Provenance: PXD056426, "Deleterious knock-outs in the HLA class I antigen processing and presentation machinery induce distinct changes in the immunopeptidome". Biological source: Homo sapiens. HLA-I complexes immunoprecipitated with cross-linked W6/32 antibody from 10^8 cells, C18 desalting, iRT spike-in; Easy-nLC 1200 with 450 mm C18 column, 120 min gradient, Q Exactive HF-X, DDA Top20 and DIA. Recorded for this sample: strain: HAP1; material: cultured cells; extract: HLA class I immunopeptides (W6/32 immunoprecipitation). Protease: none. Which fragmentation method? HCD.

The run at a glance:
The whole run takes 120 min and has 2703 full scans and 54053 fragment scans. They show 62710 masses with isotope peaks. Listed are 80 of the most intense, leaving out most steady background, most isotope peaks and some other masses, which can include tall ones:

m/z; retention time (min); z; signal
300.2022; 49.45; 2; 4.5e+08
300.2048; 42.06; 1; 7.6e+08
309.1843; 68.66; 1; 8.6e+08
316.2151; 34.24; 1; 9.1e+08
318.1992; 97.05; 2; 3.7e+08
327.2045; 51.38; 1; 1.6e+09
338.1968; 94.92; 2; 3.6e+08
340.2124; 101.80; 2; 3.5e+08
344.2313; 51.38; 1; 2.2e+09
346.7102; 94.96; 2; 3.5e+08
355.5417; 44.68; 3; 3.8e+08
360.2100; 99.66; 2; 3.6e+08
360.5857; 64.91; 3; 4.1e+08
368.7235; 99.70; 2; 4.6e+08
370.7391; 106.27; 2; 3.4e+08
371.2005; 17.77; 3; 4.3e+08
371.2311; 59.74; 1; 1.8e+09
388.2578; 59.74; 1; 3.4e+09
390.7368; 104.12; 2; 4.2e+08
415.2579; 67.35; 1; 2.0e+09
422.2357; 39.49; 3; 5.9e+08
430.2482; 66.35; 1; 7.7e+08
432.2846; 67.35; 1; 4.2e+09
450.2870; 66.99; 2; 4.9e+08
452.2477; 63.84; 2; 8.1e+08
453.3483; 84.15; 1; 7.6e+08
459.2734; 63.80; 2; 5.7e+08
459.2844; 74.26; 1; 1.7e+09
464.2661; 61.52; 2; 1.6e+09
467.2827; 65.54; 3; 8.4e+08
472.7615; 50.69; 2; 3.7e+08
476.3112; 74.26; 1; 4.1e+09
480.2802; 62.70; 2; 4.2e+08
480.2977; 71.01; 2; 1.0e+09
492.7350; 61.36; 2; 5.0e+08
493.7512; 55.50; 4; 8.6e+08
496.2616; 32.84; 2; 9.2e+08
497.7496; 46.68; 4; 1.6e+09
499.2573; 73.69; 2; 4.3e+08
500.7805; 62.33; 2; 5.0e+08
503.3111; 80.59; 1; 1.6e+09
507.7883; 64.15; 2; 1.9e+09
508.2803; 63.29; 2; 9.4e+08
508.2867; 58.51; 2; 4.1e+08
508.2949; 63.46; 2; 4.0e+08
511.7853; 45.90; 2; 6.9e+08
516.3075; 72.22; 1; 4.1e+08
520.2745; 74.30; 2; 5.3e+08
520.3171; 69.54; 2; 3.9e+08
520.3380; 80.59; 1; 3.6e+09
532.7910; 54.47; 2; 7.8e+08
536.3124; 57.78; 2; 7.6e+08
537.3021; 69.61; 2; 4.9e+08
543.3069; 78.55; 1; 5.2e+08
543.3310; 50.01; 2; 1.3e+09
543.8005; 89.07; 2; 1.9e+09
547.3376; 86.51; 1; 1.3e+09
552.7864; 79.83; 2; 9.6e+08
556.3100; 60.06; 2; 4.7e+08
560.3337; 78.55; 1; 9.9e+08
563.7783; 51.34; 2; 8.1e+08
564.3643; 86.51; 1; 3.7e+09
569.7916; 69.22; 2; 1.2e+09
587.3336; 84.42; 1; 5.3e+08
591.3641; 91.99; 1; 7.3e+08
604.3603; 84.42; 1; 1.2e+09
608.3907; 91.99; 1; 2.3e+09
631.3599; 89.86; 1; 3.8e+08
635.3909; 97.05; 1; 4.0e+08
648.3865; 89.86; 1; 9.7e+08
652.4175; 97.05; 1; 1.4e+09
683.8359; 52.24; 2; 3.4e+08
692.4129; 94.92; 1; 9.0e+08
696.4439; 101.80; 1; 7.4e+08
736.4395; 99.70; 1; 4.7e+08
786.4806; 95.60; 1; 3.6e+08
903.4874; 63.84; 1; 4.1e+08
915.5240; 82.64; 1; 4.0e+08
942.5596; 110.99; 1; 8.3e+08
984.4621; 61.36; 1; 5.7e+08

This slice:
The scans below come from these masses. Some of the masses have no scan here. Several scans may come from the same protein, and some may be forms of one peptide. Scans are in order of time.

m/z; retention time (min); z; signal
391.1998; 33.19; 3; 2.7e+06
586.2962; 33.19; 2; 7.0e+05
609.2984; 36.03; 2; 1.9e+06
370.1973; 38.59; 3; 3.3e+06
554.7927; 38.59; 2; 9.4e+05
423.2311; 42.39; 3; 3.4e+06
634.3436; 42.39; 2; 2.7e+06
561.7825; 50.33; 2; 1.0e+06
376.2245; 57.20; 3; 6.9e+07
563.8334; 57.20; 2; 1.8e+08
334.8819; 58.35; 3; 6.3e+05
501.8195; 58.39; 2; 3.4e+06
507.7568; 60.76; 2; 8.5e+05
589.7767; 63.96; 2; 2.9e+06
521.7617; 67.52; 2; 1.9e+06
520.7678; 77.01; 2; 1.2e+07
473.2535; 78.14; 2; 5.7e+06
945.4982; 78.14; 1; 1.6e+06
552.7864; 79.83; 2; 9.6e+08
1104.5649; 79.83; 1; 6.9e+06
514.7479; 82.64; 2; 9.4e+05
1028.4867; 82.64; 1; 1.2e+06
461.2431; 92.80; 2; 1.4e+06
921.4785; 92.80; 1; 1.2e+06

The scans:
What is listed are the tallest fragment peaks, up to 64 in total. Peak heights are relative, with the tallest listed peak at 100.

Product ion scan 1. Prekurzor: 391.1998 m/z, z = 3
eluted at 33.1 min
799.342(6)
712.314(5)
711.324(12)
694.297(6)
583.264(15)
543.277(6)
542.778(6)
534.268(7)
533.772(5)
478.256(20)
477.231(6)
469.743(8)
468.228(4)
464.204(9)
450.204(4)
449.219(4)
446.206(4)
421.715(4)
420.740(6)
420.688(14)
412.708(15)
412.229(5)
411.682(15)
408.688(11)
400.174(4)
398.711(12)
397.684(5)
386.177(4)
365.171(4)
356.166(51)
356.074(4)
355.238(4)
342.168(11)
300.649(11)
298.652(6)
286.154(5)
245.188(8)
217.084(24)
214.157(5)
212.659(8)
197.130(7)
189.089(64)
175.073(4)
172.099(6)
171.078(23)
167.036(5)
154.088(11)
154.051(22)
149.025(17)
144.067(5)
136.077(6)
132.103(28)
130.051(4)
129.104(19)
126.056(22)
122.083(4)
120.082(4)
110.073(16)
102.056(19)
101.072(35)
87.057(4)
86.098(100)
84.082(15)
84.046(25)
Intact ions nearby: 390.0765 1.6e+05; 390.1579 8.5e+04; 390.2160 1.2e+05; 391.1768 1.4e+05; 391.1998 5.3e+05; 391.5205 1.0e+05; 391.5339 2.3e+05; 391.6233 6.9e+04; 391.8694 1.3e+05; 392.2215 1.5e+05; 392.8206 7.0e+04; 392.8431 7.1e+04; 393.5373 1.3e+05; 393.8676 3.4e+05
First choice: SEDSSRHQLL
P(correct): 99%
From: Protein Mis18-alpha (MIS18A, Q9NYP9)
Interpreted peaks: 86.098 imm. L/I | 189.089 a2+ | 101.072 imm. Q | 132.103 y1+ | 84.046 imm. E-H2O | 217.084 b2+ | 478.256 y8++ | 102.056 imm. E | 110.073 imm. H | 464.204 b8++ | 245.188 y2+ | 469.743 y8-NH3++ | 534.268 y9-NH3++ | 543.277 y9++ iso1 | 799.342 b7+ | 420.740 y7++ | 542.778 y9++ | 533.772 y9-H2O++ | 412.229 y7-NH3++ | 400.174 b7++ | 355.238 y3-H2O+ | 446.206 internal-DSSR

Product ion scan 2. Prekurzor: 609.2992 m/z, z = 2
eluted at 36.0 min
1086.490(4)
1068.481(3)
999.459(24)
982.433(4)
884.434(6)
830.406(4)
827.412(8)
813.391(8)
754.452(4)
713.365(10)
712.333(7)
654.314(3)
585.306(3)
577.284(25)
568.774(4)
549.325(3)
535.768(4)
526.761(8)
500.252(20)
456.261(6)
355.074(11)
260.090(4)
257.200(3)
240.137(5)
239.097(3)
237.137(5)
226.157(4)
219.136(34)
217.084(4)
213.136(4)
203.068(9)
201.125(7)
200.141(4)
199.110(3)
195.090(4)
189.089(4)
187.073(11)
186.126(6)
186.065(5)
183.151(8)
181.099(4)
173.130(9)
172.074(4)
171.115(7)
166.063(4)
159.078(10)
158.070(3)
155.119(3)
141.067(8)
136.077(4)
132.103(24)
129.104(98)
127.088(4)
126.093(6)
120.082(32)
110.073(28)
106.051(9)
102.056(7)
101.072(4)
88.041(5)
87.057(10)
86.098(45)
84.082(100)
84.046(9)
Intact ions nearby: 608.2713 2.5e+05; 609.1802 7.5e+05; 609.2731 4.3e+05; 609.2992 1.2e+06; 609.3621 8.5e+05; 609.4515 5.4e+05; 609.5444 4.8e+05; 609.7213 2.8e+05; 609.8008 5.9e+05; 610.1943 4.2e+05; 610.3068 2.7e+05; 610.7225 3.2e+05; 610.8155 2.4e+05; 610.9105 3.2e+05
First choice: GEIREQNGDSL
P(correct): 99%
From: Cytochrome b-c1 complex subunit 2, mitochondrial (UQCRC2, P22695)
Interpreted peaks: 86.098 imm. L/I | 219.136 y2+ | 999.459 b9+ | 132.103 y1+ | 187.073 b2+ | 87.057 imm. N | 713.365 b6+ | 159.078 a2+ | 84.046 imm. E-H2O | 827.412 b7+ | 102.056 imm. E | 201.125 y2-H2O+ | 456.261 b4+ | 884.434 b8+ | 88.041 imm. D | 101.072 imm. Q | 1086.490 b10+ | 260.090 internal-GDS | 982.433 b9-NH3+ | 585.306 b5+ | 1068.481 b10-H2O+

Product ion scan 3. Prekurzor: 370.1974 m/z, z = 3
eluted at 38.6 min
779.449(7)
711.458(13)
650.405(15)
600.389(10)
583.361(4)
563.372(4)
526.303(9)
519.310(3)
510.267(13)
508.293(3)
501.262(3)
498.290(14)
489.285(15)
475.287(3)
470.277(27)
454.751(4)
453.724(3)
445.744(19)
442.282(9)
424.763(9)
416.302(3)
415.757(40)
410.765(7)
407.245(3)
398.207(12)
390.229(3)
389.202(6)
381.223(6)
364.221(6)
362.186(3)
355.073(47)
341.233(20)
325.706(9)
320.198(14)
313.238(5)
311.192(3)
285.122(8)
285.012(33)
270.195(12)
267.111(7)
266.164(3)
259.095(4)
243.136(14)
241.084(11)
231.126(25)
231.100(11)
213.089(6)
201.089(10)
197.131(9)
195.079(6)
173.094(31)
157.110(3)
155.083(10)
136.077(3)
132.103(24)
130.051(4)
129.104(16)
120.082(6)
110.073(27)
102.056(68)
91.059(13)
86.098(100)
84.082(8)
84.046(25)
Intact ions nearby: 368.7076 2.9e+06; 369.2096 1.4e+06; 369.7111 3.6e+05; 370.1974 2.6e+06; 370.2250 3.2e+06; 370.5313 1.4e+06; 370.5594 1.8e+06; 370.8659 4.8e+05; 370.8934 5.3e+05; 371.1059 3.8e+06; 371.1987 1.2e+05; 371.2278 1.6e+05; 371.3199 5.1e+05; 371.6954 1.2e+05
First choice: AEEESFRKL
P(correct): 99%
From: Reticulocalbin-2 (RCN2, Q14257)
Interpreted peaks: 86.098 imm. L/I | 102.056 imm. E | 173.094 a2+ | 84.046 imm. E-H2O | 132.103 y1+ | 445.744 y7-H2O++ | 650.405 y5+ | 510.267 y8-H2O++ | 201.089 b2+ | 325.706 y5++ | 84.082 imm. K-NH3 | 779.449 y6+ | 120.082 imm. F | 381.223 y6-H2O++ | 563.372 y4+ | 454.751 y7++ | 416.302 y3+ | 390.229 y6++ | 519.310 internal-SFRK
Another precursor seems to contribute: RLAELKHEL/3 at m/z 370.23, with 270.195 b2+ | 341.233 b3+ | 398.207 y3+ | 470.277 b4+ | 526.303 y4+ | 583.361 b5+ | 711.458 b6+

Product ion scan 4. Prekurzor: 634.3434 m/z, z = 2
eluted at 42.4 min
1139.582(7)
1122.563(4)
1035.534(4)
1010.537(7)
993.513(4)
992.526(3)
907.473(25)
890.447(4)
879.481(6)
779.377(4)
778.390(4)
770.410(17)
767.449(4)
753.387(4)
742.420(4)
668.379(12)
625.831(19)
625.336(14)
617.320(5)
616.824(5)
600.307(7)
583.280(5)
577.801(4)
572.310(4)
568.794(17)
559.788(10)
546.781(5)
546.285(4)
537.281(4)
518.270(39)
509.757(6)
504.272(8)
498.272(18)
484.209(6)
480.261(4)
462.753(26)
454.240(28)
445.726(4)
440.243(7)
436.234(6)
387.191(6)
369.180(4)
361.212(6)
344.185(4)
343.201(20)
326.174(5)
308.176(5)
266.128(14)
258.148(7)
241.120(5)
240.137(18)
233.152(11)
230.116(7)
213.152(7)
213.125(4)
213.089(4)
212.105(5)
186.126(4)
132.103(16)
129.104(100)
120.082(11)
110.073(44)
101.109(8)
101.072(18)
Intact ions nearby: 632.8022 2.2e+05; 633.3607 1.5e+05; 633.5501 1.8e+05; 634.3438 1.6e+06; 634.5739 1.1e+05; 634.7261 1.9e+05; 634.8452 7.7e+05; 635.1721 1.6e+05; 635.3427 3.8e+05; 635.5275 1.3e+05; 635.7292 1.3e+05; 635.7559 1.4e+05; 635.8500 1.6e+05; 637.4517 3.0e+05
First choice: KEENVGLHQTL
P(correct): 99%
From: Tropomyosin alpha-4 chain (TPM4, P67936)
Interpreted peaks: 110.073 imm. H | 518.270 b9++ | 454.240 b8++ | 907.473 b8+ | 343.201 y3-H2O+ | 625.831 parent-NH3++ | 240.137 b2-H2O+ | 498.272 y4+ | 101.072 imm. Q | 568.794 b10++ | 770.410 b7+ | 132.103 y1+ | 625.336 parent-H2O++ | 266.128 internal-HQ | 668.379 y6+ | 233.152 y2+ | 559.788 b10-H2O++ | 101.109 a1+ | 258.148 b2+ | 230.116 internal-QT | 1139.582 y10+ | 1010.537 y9+ | 600.307 b5+ | 361.212 y3+ | 436.234 internal-GLHQ | 879.481 a8+ | 484.209 b4-NH3+ | 509.757 b9-NH3++ | 387.191 b3+ | 241.120 b2-NH3+ | 212.105 internal-QT-H2O | 583.280 b5-NH3+ | 308.176 internal-GLH | 1035.534 b9+ | 480.261 y4-H2O+ | 753.387 b7-NH3+ | 993.513 y9-NH3+ | 767.449 y7+ | 344.185 y3-NH3+ | 890.447 b8-NH3+ | 369.180 b3-H2O+ | 445.726 b8-NH3++ | 742.420 a7+ | 1122.563 y10-NH3+ | 572.310 a5+ | 992.526 y9-H2O+

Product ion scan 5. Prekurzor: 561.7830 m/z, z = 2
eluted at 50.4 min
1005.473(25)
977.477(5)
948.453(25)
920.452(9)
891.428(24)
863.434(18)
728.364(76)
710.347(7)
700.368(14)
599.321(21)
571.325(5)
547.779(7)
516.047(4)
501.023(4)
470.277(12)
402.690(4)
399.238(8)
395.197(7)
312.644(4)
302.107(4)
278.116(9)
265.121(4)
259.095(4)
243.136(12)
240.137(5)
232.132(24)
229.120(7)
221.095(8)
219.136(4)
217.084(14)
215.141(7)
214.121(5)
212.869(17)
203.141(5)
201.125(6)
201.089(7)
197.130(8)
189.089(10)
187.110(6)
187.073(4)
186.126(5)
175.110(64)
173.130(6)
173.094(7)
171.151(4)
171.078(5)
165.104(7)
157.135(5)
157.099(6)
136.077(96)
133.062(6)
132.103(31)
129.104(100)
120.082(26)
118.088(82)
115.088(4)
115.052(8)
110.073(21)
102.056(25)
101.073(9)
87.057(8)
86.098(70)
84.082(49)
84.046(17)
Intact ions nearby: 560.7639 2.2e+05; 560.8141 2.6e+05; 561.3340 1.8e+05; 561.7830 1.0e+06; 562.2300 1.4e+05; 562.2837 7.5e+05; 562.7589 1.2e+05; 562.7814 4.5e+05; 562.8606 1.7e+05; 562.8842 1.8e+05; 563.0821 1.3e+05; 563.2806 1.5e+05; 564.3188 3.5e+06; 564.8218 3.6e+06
First choice: REIAEEYGGV
P(correct): 99%
From: Vigilin (HDLBP, Q00341)
Interpreted peaks: 136.077 imm. Y | 118.088 y1+ | 728.364 b6+ | 86.098 imm. L/I | 175.110 y2+ | 1005.473 b9+ | 948.453 b8+ | 102.056 imm. E | 891.428 b7+ | 232.132 y3+ | 599.321 b5+ | 863.434 a7+ | 84.046 imm. E-H2O | 700.368 a6+ | 470.277 b4+ | 243.136 internal-EI | 920.452 a8+ | 278.116 internal-YGG | 221.095 internal-YG | 399.238 b3+ | 87.057 internal-GG-CO | 115.052 internal-GG | 201.089 internal-AE | 395.197 y4+ | 173.094 internal-AE-CO | 215.141 internal-EI-CO | 710.347 b6-H2O+ | 157.099 y2-H2O+ | 214.121 y3-H2O+ | 571.325 a5+ | 977.477 a9+ | 259.095 internal-EE

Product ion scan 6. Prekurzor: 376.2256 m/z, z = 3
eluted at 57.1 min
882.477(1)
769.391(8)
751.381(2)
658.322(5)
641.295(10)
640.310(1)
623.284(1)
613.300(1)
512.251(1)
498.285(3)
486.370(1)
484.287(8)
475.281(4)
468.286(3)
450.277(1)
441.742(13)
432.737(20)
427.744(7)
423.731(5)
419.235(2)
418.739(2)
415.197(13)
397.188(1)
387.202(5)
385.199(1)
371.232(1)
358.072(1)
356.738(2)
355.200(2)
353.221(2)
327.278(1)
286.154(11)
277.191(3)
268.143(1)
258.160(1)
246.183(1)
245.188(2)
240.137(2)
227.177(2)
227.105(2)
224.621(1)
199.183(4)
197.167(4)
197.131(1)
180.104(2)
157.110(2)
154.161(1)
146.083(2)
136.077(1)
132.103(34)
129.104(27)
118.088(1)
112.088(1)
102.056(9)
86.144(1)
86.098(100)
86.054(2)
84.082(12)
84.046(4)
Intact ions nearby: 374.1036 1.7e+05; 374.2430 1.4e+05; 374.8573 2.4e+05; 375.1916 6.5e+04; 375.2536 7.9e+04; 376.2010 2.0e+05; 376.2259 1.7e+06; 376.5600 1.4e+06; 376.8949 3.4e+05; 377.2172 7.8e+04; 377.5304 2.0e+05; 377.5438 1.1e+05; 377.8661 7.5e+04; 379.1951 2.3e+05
First choice: REEPEKIIL
P(correct): 99%
From: A-kinase anchor protein 13 (AKAP13, Q12802)
Interpreted peaks: 86.098 imm. L/I | 132.103 y1+ | 432.737 b7-H2O++ | 415.197 b3+ | 441.742 b7++ | 84.082 imm. K-NH3 | 286.154 b2+ | 641.295 b5+ | 102.056 imm. E | 769.391 b6+ | 387.202 a3+ | 84.046 imm. E-H2O | 498.285 b8++ | 468.286 internal-PEKI | 227.105 internal-EP | 356.738 y6++ | 751.381 b6-H2O+ | 355.200 internal-PEK | 245.188 y2+ | 353.221 internal-EKI-H2O | 227.177 y2-H2O+ | 623.284 b5-H2O+ | 385.199 b6++ | 268.143 b2-H2O+ | 371.232 internal-EKI | 882.477 b7+ | 397.188 b3-H2O+ | 112.088 imm. R-NH3 | 486.370 y4+ | 613.300 a5+ | 512.251 b4+ | 258.160 a2+

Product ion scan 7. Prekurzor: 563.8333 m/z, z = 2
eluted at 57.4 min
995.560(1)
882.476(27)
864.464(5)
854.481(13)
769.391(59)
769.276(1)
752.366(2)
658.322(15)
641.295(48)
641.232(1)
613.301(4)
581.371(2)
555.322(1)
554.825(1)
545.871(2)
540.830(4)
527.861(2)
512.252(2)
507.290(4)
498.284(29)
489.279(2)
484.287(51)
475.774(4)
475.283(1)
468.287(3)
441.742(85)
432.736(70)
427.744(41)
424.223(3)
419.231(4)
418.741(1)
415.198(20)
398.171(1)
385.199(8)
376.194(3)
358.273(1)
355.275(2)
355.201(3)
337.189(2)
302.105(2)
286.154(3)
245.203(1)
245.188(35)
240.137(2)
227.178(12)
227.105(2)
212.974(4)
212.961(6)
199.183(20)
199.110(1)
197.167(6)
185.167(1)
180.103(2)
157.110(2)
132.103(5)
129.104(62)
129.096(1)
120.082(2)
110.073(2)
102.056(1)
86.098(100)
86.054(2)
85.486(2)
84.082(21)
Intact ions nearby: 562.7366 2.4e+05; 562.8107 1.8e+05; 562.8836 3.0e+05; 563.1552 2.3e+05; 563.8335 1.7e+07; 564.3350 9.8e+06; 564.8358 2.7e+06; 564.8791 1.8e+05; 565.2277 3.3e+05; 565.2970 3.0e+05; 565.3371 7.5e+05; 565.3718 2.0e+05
The same neutral mass as scan 6, at another charge and at about the same time. The peaks in common include that scan's b5+, b6+, b6++, b7+, b7++, b8++, y1+ and y2+.
First choice: REEPEKIIL
P(correct): 99%
From: A-kinase anchor protein 13 (AKAP13, Q12802)
Interpreted peaks: 86.098 imm. L/I | 441.742 b7++ | 432.736 b7-H2O++ | 769.391 b6+ | 641.295 b5+ | 245.188 y2+ | 498.284 b8++ | 882.476 b7+ | 84.082 imm. K-NH3 | 415.198 b3+ | 854.481 a7+ | 227.178 y2-H2O+ | 385.199 b6++ | 864.464 b7-H2O+ | 132.103 y1+ | 613.301 a5+ | 355.201 internal-PEK | 376.194 b6-H2O++ | 468.287 internal-PEKI | 286.154 b2+ | 752.366 b6-NH3+ | 512.252 b4+ | 581.371 internal-PEKII | 337.189 internal-PEK-H2O | 227.105 internal-EP | 489.279 b8-H2O++ | 355.275 internal-KII | 102.056 imm. E | 358.273 y3+ | 199.110 internal-EP-CO | 555.322 parent-NH3++ | 554.825 parent-H2O++ | 398.171 b3-NH3+ | 995.560 b8+

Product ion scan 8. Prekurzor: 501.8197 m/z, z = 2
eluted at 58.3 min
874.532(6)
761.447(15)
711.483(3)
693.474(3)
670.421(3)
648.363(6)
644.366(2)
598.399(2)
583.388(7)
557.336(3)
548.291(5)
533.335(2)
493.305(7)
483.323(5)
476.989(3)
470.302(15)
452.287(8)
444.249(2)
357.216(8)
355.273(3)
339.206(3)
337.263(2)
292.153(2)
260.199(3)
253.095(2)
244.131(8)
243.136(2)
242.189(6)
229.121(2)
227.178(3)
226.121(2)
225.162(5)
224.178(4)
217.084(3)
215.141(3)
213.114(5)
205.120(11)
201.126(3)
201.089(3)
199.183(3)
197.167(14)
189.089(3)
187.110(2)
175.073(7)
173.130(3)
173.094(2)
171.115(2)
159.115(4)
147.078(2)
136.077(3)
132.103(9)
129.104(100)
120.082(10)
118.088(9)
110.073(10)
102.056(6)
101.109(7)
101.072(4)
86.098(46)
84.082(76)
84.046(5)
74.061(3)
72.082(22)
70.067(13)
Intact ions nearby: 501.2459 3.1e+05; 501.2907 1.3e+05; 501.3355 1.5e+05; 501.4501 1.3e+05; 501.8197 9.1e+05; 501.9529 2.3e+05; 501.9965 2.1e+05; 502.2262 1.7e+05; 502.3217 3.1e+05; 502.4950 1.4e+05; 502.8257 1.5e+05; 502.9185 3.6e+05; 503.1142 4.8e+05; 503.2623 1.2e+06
First choice: KLLDKISSV
P(correct): 99%
From: Spatacsin (SPG11, Q96JI7)
Interpreted peaks: 84.082 imm. K-NH3 | 86.098 imm. L/I | 72.082 imm. V | 470.302 b4+ | 761.447 y7+ | 205.120 y2+ | 118.088 y1+ | 357.216 internal-LDK | 452.287 b4-H2O+ | 493.305 parent-NH3++ | 101.109 a1+ | 242.189 b2+ | 874.532 y8+ | 648.363 y6+ | 225.162 b2-NH3+ | 224.178 b2-H2O+ | 693.474 b6-H2O+ | 355.273 b3+ | 711.483 b6+ | 187.110 y2-H2O+ | 533.335 y5+ | 598.399 b5+ | 292.153 y3+ | 337.263 b3-H2O+ | 444.249 internal-DKIS

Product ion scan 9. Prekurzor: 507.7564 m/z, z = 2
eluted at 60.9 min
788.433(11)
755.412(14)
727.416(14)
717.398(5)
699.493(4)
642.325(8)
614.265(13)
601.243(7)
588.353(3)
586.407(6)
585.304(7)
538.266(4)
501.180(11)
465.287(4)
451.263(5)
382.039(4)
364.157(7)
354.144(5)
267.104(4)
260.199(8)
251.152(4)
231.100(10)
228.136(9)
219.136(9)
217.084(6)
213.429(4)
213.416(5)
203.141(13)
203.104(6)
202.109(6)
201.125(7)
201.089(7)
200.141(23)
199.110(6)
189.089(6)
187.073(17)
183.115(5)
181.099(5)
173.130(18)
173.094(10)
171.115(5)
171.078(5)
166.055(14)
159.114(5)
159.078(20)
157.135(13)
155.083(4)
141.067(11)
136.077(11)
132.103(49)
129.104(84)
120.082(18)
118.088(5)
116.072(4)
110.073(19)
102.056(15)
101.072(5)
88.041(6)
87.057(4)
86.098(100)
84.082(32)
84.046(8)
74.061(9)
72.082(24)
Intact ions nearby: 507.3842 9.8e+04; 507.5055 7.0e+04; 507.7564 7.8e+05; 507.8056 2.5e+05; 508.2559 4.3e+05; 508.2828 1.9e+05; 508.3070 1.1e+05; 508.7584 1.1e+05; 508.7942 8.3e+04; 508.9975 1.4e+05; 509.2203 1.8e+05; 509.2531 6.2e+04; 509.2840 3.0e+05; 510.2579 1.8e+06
First choice: SEHM[Oxidation]LPTAL
P(correct): 99%
From: THAP domain-containing protein 2 (THAP2, Q9H0W7)
Interpreted peaks: 86.098 imm. L/I | 132.103 y1+ | 110.073 imm. H | 102.056 imm. E | 203.141 y2+ | 614.265 b5+ | 501.180 b4+ | 74.061 imm. T | 84.046 imm. E-H2O | 189.089 a2+ | 217.084 b2+ | 354.144 b3+
Another precursor seems to contribute: GEELGRLKL/2 at m/z 507.81, with 187.073 b2+ | 260.199 y2+ | 586.407 y5+ | 642.325 b6+ | 699.493 y6+ | 755.412 b7+

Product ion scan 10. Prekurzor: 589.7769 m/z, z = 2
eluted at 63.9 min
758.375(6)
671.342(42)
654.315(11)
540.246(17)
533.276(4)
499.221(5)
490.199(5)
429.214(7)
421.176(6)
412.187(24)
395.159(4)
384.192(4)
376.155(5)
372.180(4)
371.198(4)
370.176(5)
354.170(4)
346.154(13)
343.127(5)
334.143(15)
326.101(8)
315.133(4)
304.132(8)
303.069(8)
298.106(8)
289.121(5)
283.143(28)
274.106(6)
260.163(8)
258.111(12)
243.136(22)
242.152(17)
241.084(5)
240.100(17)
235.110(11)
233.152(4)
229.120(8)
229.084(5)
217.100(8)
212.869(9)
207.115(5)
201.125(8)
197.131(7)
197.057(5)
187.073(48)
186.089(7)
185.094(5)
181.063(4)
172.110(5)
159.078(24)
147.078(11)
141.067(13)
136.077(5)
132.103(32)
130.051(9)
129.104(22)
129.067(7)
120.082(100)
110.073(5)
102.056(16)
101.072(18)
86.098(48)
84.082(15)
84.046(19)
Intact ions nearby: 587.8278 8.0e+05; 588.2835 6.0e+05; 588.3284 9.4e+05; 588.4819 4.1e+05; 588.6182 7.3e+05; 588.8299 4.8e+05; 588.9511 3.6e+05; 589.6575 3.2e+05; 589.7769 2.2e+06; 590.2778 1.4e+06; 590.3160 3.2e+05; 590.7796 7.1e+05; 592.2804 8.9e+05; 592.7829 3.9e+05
First choice: GEFSSPGQEQL
P(correct): 99%
From: General transcription factor 3C polypeptide 1 (GTF3C1, Q12789)
Interpreted peaks: 120.082 imm. F | 187.073 b2+ | 86.098 imm. L/I | 671.342 y6+ | 132.103 y1+ | 283.143 internal-PGQ | 159.078 a2+ | 412.187 internal-PGQE | 243.136 y2-NH3+ | 84.046 imm. E-H2O | 101.072 imm. Q | 540.246 internal-PGQEQ | 242.152 y2-H2O+ | 240.100 internal-QE-H2O | 102.056 imm. E | 334.143 b3+ | 258.111 internal-QE | 654.315 y6-NH3+ | 235.110 internal-FS | 217.100 internal-FS-H2O | 260.163 y2+ | 186.089 internal-GQ | 421.176 b4+ | 758.375 y7+ | 370.176 internal-SPGQ | 490.199 b5-H2O+ | 185.094 internal-SP | 207.115 internal-FS-CO | 315.133 internal-GQE | 372.180 y3-NH3+ | 371.198 y3-H2O+

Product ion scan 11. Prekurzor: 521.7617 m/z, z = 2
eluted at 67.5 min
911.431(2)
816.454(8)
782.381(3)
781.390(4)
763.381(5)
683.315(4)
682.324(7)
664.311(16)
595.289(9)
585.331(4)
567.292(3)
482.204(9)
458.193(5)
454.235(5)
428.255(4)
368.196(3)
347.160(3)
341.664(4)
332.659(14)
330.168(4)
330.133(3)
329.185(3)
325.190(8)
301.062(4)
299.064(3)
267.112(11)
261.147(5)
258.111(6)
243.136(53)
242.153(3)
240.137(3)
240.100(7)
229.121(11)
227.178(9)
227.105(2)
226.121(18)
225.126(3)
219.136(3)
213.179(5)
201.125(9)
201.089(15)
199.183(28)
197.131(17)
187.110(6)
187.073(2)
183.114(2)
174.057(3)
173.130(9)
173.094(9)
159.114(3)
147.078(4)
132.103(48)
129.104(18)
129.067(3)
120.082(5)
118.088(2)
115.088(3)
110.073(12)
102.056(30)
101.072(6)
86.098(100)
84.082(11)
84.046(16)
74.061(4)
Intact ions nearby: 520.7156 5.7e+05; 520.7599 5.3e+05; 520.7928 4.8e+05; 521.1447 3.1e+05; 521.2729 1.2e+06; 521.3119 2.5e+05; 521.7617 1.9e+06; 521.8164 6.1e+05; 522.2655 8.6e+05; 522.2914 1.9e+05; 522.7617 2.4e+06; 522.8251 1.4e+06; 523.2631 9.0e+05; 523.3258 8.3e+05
First choice: AEEQPQVEL
P(correct): 99%
From: Chloride intracellular channel protein 1 (CLIC1, O00299)
Interpreted peaks: 86.098 imm. L/I | 243.136 y2-H2O+ | 132.103 y1+ | 102.056 imm. E | 84.046 imm. E-H2O | 201.089 b2+ | 173.094 a2+ | 325.190 internal-PQV | 101.072 imm. Q | 261.147 y2+ | 454.235 internal-PQVE | 458.193 b4+ | 585.331 y5+ | 330.133 b3+ | 782.381 b7+

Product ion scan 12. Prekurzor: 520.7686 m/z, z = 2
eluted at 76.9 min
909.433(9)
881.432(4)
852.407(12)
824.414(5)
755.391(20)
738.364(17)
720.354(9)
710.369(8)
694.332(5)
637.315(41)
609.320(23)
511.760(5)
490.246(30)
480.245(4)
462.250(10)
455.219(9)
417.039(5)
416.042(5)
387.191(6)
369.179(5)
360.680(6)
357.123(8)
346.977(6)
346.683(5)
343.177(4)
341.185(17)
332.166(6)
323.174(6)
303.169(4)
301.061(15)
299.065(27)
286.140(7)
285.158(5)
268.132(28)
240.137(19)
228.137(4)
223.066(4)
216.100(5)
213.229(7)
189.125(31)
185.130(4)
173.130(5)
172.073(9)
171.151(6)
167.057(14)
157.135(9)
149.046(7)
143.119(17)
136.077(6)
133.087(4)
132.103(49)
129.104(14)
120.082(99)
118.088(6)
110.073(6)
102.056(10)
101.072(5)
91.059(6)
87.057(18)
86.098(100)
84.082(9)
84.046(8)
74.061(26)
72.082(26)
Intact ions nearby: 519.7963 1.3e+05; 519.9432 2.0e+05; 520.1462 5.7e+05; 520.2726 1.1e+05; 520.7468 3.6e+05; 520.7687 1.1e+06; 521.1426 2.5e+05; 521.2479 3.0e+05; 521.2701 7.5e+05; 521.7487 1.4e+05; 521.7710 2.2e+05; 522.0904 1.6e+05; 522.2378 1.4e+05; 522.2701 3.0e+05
First choice: REGFFTNGL
P(correct): 99%
From: Profilin-2 (PFN2, P35080)
Interpreted peaks: 86.098 imm. L/I | 120.082 imm. F | 132.103 y1+ | 637.315 b5+ | 189.125 y2+ | 490.246 b4+ | 74.061 imm. T | 609.320 a5+ | 87.057 imm. N | 738.364 b6+ | 852.407 b7+ | 102.056 imm. E | 462.250 a4+ | 720.354 b6-H2O+ | 909.433 b8+ | 455.219 b8++ | 172.073 internal-NG | 710.369 a6+ | 84.046 imm. E-H2O | 286.140 y3-NH3+ | 387.191 y4-NH3+ | 360.680 b6-H2O++ | 511.760 parent-H2O++ | 216.100 internal-TN | 285.158 y3-H2O+ | 824.414 a7+ | 343.177 b3+ | 881.432 a8+ | 303.169 y3+

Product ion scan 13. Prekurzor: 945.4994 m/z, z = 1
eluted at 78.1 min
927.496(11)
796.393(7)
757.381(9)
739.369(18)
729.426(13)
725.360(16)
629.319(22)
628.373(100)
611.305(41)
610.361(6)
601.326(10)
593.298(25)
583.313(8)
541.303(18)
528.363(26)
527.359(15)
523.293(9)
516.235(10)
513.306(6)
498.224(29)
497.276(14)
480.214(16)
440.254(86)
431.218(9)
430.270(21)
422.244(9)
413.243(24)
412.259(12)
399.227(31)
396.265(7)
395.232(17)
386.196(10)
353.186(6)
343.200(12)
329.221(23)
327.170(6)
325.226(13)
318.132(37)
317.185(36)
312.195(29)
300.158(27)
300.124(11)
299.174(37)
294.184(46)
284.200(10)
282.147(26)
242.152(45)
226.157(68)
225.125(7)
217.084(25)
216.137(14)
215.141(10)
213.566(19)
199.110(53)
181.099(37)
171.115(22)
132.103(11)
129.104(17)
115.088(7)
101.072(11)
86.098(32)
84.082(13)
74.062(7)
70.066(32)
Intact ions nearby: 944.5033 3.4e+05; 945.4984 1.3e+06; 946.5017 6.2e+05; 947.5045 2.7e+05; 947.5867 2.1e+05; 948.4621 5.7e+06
First choice: SETPTLQGL
P(correct): 99%
From: ATP-binding cassette sub-family C member 4 (ABCC4, O15439)
Interpreted peaks: 628.373 y6+ | 440.254 internal-PTLQ | 294.184 internal-PTL-H2O | 611.305 b6-H2O+ | 299.174 y3-H2O+ | 318.132 b3+ | 317.185 y3+ | 86.098 imm. L/I | 70.066 imm. P | 312.195 internal-PTL | 498.224 b5-H2O+ | 300.158 internal-TPT | 282.147 internal-TPT-H2O | 217.084 b2+ | 413.243 y4-NH3+ | 629.319 b6+ | 171.115 y2-H2O+ | 430.270 y4+ | 739.369 b7-H2O+ | 497.276 internal-PTLQG | 729.426 y7+ | 412.259 y4-H2O+ | 343.200 internal-TLQ | 927.496 parent-H2O+ | 132.103 y1+ | 101.072 imm. Q | 516.235 b5+ | 601.326 a6+ | 757.381 b7+ | 796.393 b8-H2O+ | 74.062 imm. T | 513.306 y5-H2O+ | 610.361 y6-H2O+

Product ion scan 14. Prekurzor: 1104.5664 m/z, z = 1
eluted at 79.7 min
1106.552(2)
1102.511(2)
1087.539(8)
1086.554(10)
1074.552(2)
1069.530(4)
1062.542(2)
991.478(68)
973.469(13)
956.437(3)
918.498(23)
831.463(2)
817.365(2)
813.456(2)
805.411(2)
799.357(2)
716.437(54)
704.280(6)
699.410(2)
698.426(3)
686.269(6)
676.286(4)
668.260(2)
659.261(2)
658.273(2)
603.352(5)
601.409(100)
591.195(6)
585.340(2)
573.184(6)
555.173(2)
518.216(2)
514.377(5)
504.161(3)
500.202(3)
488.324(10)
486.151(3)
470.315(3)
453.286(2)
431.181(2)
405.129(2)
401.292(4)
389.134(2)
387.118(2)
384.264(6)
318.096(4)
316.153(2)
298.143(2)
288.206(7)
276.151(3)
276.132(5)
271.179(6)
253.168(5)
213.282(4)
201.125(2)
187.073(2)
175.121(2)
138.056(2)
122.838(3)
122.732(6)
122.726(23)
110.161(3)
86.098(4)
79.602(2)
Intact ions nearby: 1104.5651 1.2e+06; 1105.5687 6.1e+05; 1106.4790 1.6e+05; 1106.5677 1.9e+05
First choice: GESDDSILRL
P(correct): 99%
From: Small ribosomal subunit protein eS21 (RPS21, P63220)
Interpreted peaks: 601.409 y5+ | 716.437 y6+ | 918.498 y8+ | 973.469 b9+ | 1086.554 parent-H2O+ | 1087.539 parent-NH3+ | 288.206 y2+ | 686.269 b7-H2O+ | 704.280 b7+ | 591.195 b6+ | 573.184 b6-H2O+ | 514.377 y4+ | 401.292 y3+ | 86.098 imm. L/I | 318.096 internal-SDD | 676.286 a7+ | 486.151 b5-H2O+ | 956.437 b9-NH3+ | 504.161 b5+ | 698.426 y6-H2O+ | 470.315 internal-SILR | 831.463 y7+ | 405.129 internal-SDDS | 316.153 internal-DSI | 817.365 b8+ | 799.357 b8-H2O+ | 298.143 internal-DSI-H2O | 389.134 b4+ | 187.073 b2+ | 813.456 y7-H2O+ | 201.125 internal-SI | 699.410 y6-NH3+ | 431.181 internal-DDSI

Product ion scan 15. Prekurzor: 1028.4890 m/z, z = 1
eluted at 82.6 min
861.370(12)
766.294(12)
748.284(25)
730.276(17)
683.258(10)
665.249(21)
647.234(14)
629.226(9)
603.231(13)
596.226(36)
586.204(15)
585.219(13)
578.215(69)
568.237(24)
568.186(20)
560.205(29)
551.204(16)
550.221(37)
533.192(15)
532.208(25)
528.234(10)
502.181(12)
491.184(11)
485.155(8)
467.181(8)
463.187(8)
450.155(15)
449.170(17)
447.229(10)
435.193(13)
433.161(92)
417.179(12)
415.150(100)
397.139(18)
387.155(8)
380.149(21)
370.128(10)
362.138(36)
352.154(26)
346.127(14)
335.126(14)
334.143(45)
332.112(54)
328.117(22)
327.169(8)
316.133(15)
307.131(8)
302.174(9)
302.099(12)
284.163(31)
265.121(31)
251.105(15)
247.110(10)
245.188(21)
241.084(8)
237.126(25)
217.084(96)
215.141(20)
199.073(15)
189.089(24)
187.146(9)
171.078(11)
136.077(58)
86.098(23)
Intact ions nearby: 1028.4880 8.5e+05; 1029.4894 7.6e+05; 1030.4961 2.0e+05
First choice: SEDTYSTLL
P(correct): 99%
From: Protein FAM193A (FAM193A, P78312)
Interpreted peaks: 415.150 b4-H2O+ | 217.084 b2+ | 433.161 b4+ | 578.215 b5-H2O+ | 136.077 imm. Y | 332.112 b3+ | 334.143 internal-TYS-H2O | 362.138 internal-DTY-H2O | 596.226 b5+ | 265.121 internal-TY | 284.163 internal-STL-H2O | 352.154 internal-TYS | 237.126 internal-TY-CO | 189.089 a2+ | 568.237 a5+ | 86.098 imm. L/I | 328.117 internal-EDT-H2O | 665.249 b6-H2O+ | 245.188 y2+ | 380.149 internal-DTY | 215.141 internal-TL | 251.105 internal-YS | 346.127 internal-EDT | 766.294 b7-H2O+ | 683.258 b6+ | 247.110 internal-TY-H2O | 187.146 internal-TL-CO | 302.174 internal-STL | 467.181 internal-DTYS

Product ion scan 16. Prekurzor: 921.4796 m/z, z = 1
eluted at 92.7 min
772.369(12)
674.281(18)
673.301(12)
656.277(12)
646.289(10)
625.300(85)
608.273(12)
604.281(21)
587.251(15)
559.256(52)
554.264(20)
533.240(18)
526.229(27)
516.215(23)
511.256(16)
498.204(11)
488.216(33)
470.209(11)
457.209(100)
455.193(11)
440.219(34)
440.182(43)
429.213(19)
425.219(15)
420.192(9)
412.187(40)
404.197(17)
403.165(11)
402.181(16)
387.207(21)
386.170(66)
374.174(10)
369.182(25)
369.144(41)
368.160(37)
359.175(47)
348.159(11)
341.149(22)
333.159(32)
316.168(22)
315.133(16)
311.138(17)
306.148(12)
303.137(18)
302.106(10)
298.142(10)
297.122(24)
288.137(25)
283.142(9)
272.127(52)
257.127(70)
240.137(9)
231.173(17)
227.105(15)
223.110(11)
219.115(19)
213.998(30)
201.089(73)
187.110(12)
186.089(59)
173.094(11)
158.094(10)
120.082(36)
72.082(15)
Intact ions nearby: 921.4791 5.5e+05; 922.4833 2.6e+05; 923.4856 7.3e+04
First choice: AEANAFSVL
P(correct): 99%
From: Cytochrome b-c1 complex subunit 2, mitochondrial (UQCRC2, P22695)
Interpreted peaks: 457.209 b5+ | 201.089 b2+ | 257.127 internal-ANA | 386.170 b4+ | 272.127 b3+ | 440.182 b5-NH3+ | 369.144 b4-NH3+ | 368.160 b4-H2O+ | 120.082 imm. F | 333.159 internal-NAF | 288.137 internal-AFS-H2O | 297.122 internal-EAN-H2O | 604.281 b6+ | 429.213 a5+ | 674.281 b7-NH3+ | 404.197 internal-ANAF | 231.173 y2+ | 315.133 internal-EAN | 72.082 imm. V | 587.251 b6-NH3+ | 673.301 b7-H2O+ | 306.148 internal-AFS | 772.369 b8-H2O+ | 173.094 a2+ | 420.192 internal-NAFS

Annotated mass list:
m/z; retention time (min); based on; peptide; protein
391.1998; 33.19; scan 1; SEDSSRHQLL; MIS18A
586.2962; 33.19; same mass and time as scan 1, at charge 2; SEDSSRHQLL; MIS18A
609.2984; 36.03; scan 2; GEIREQNGDSL; UQCRC2
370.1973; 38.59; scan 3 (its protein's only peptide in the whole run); AEEESFRKL; RCN2 (rests on one peptide)
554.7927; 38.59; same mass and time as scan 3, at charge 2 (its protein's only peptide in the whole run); AEEESFRKL; RCN2 (rests on one peptide)
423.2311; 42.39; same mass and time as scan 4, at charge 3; KEENVGLHQTL; TPM4
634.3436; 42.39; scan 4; KEENVGLHQTL; TPM4
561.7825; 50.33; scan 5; REIAEEYGGV; HDLBP
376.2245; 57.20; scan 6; REEPEKIIL; AKAP13
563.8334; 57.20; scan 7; REEPEKIIL; AKAP13
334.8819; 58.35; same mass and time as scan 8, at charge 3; KLLDKISSV; SPG11
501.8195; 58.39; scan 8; KLLDKISSV; SPG11
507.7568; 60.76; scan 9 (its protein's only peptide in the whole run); SEHM[Oxidation]LPTAL; THAP2 (rests on one peptide)
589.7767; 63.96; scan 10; GEFSSPGQEQL; GTF3C1
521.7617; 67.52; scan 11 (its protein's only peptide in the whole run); AEEQPQVEL; CLIC1 (rests on one peptide)
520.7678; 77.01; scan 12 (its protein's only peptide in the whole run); REGFFTNGL; PFN2 (rests on one peptide)
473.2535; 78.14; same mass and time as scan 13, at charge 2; SETPTLQGL; ABCC4
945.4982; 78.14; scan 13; SETPTLQGL; ABCC4
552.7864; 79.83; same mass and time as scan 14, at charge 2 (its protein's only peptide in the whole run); GESDDSILRL; RPS21 (rests on one peptide)
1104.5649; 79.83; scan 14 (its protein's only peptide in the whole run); GESDDSILRL; RPS21 (rests on one peptide)
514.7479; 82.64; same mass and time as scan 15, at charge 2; SEDTYSTLL; FAM193A
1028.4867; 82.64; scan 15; SEDTYSTLL; FAM193A
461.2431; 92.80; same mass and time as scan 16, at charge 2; AEANAFSVL; UQCRC2
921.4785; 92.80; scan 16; AEANAFSVL; UQCRC2

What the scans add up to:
- Scans 2 and 16: 2 peptides of Cytochrome b-c1 complex subunit 2, mitochondrial (UQCRC2, P22695). These scans cover residues 256-266 and 281-289 of its 453 residues.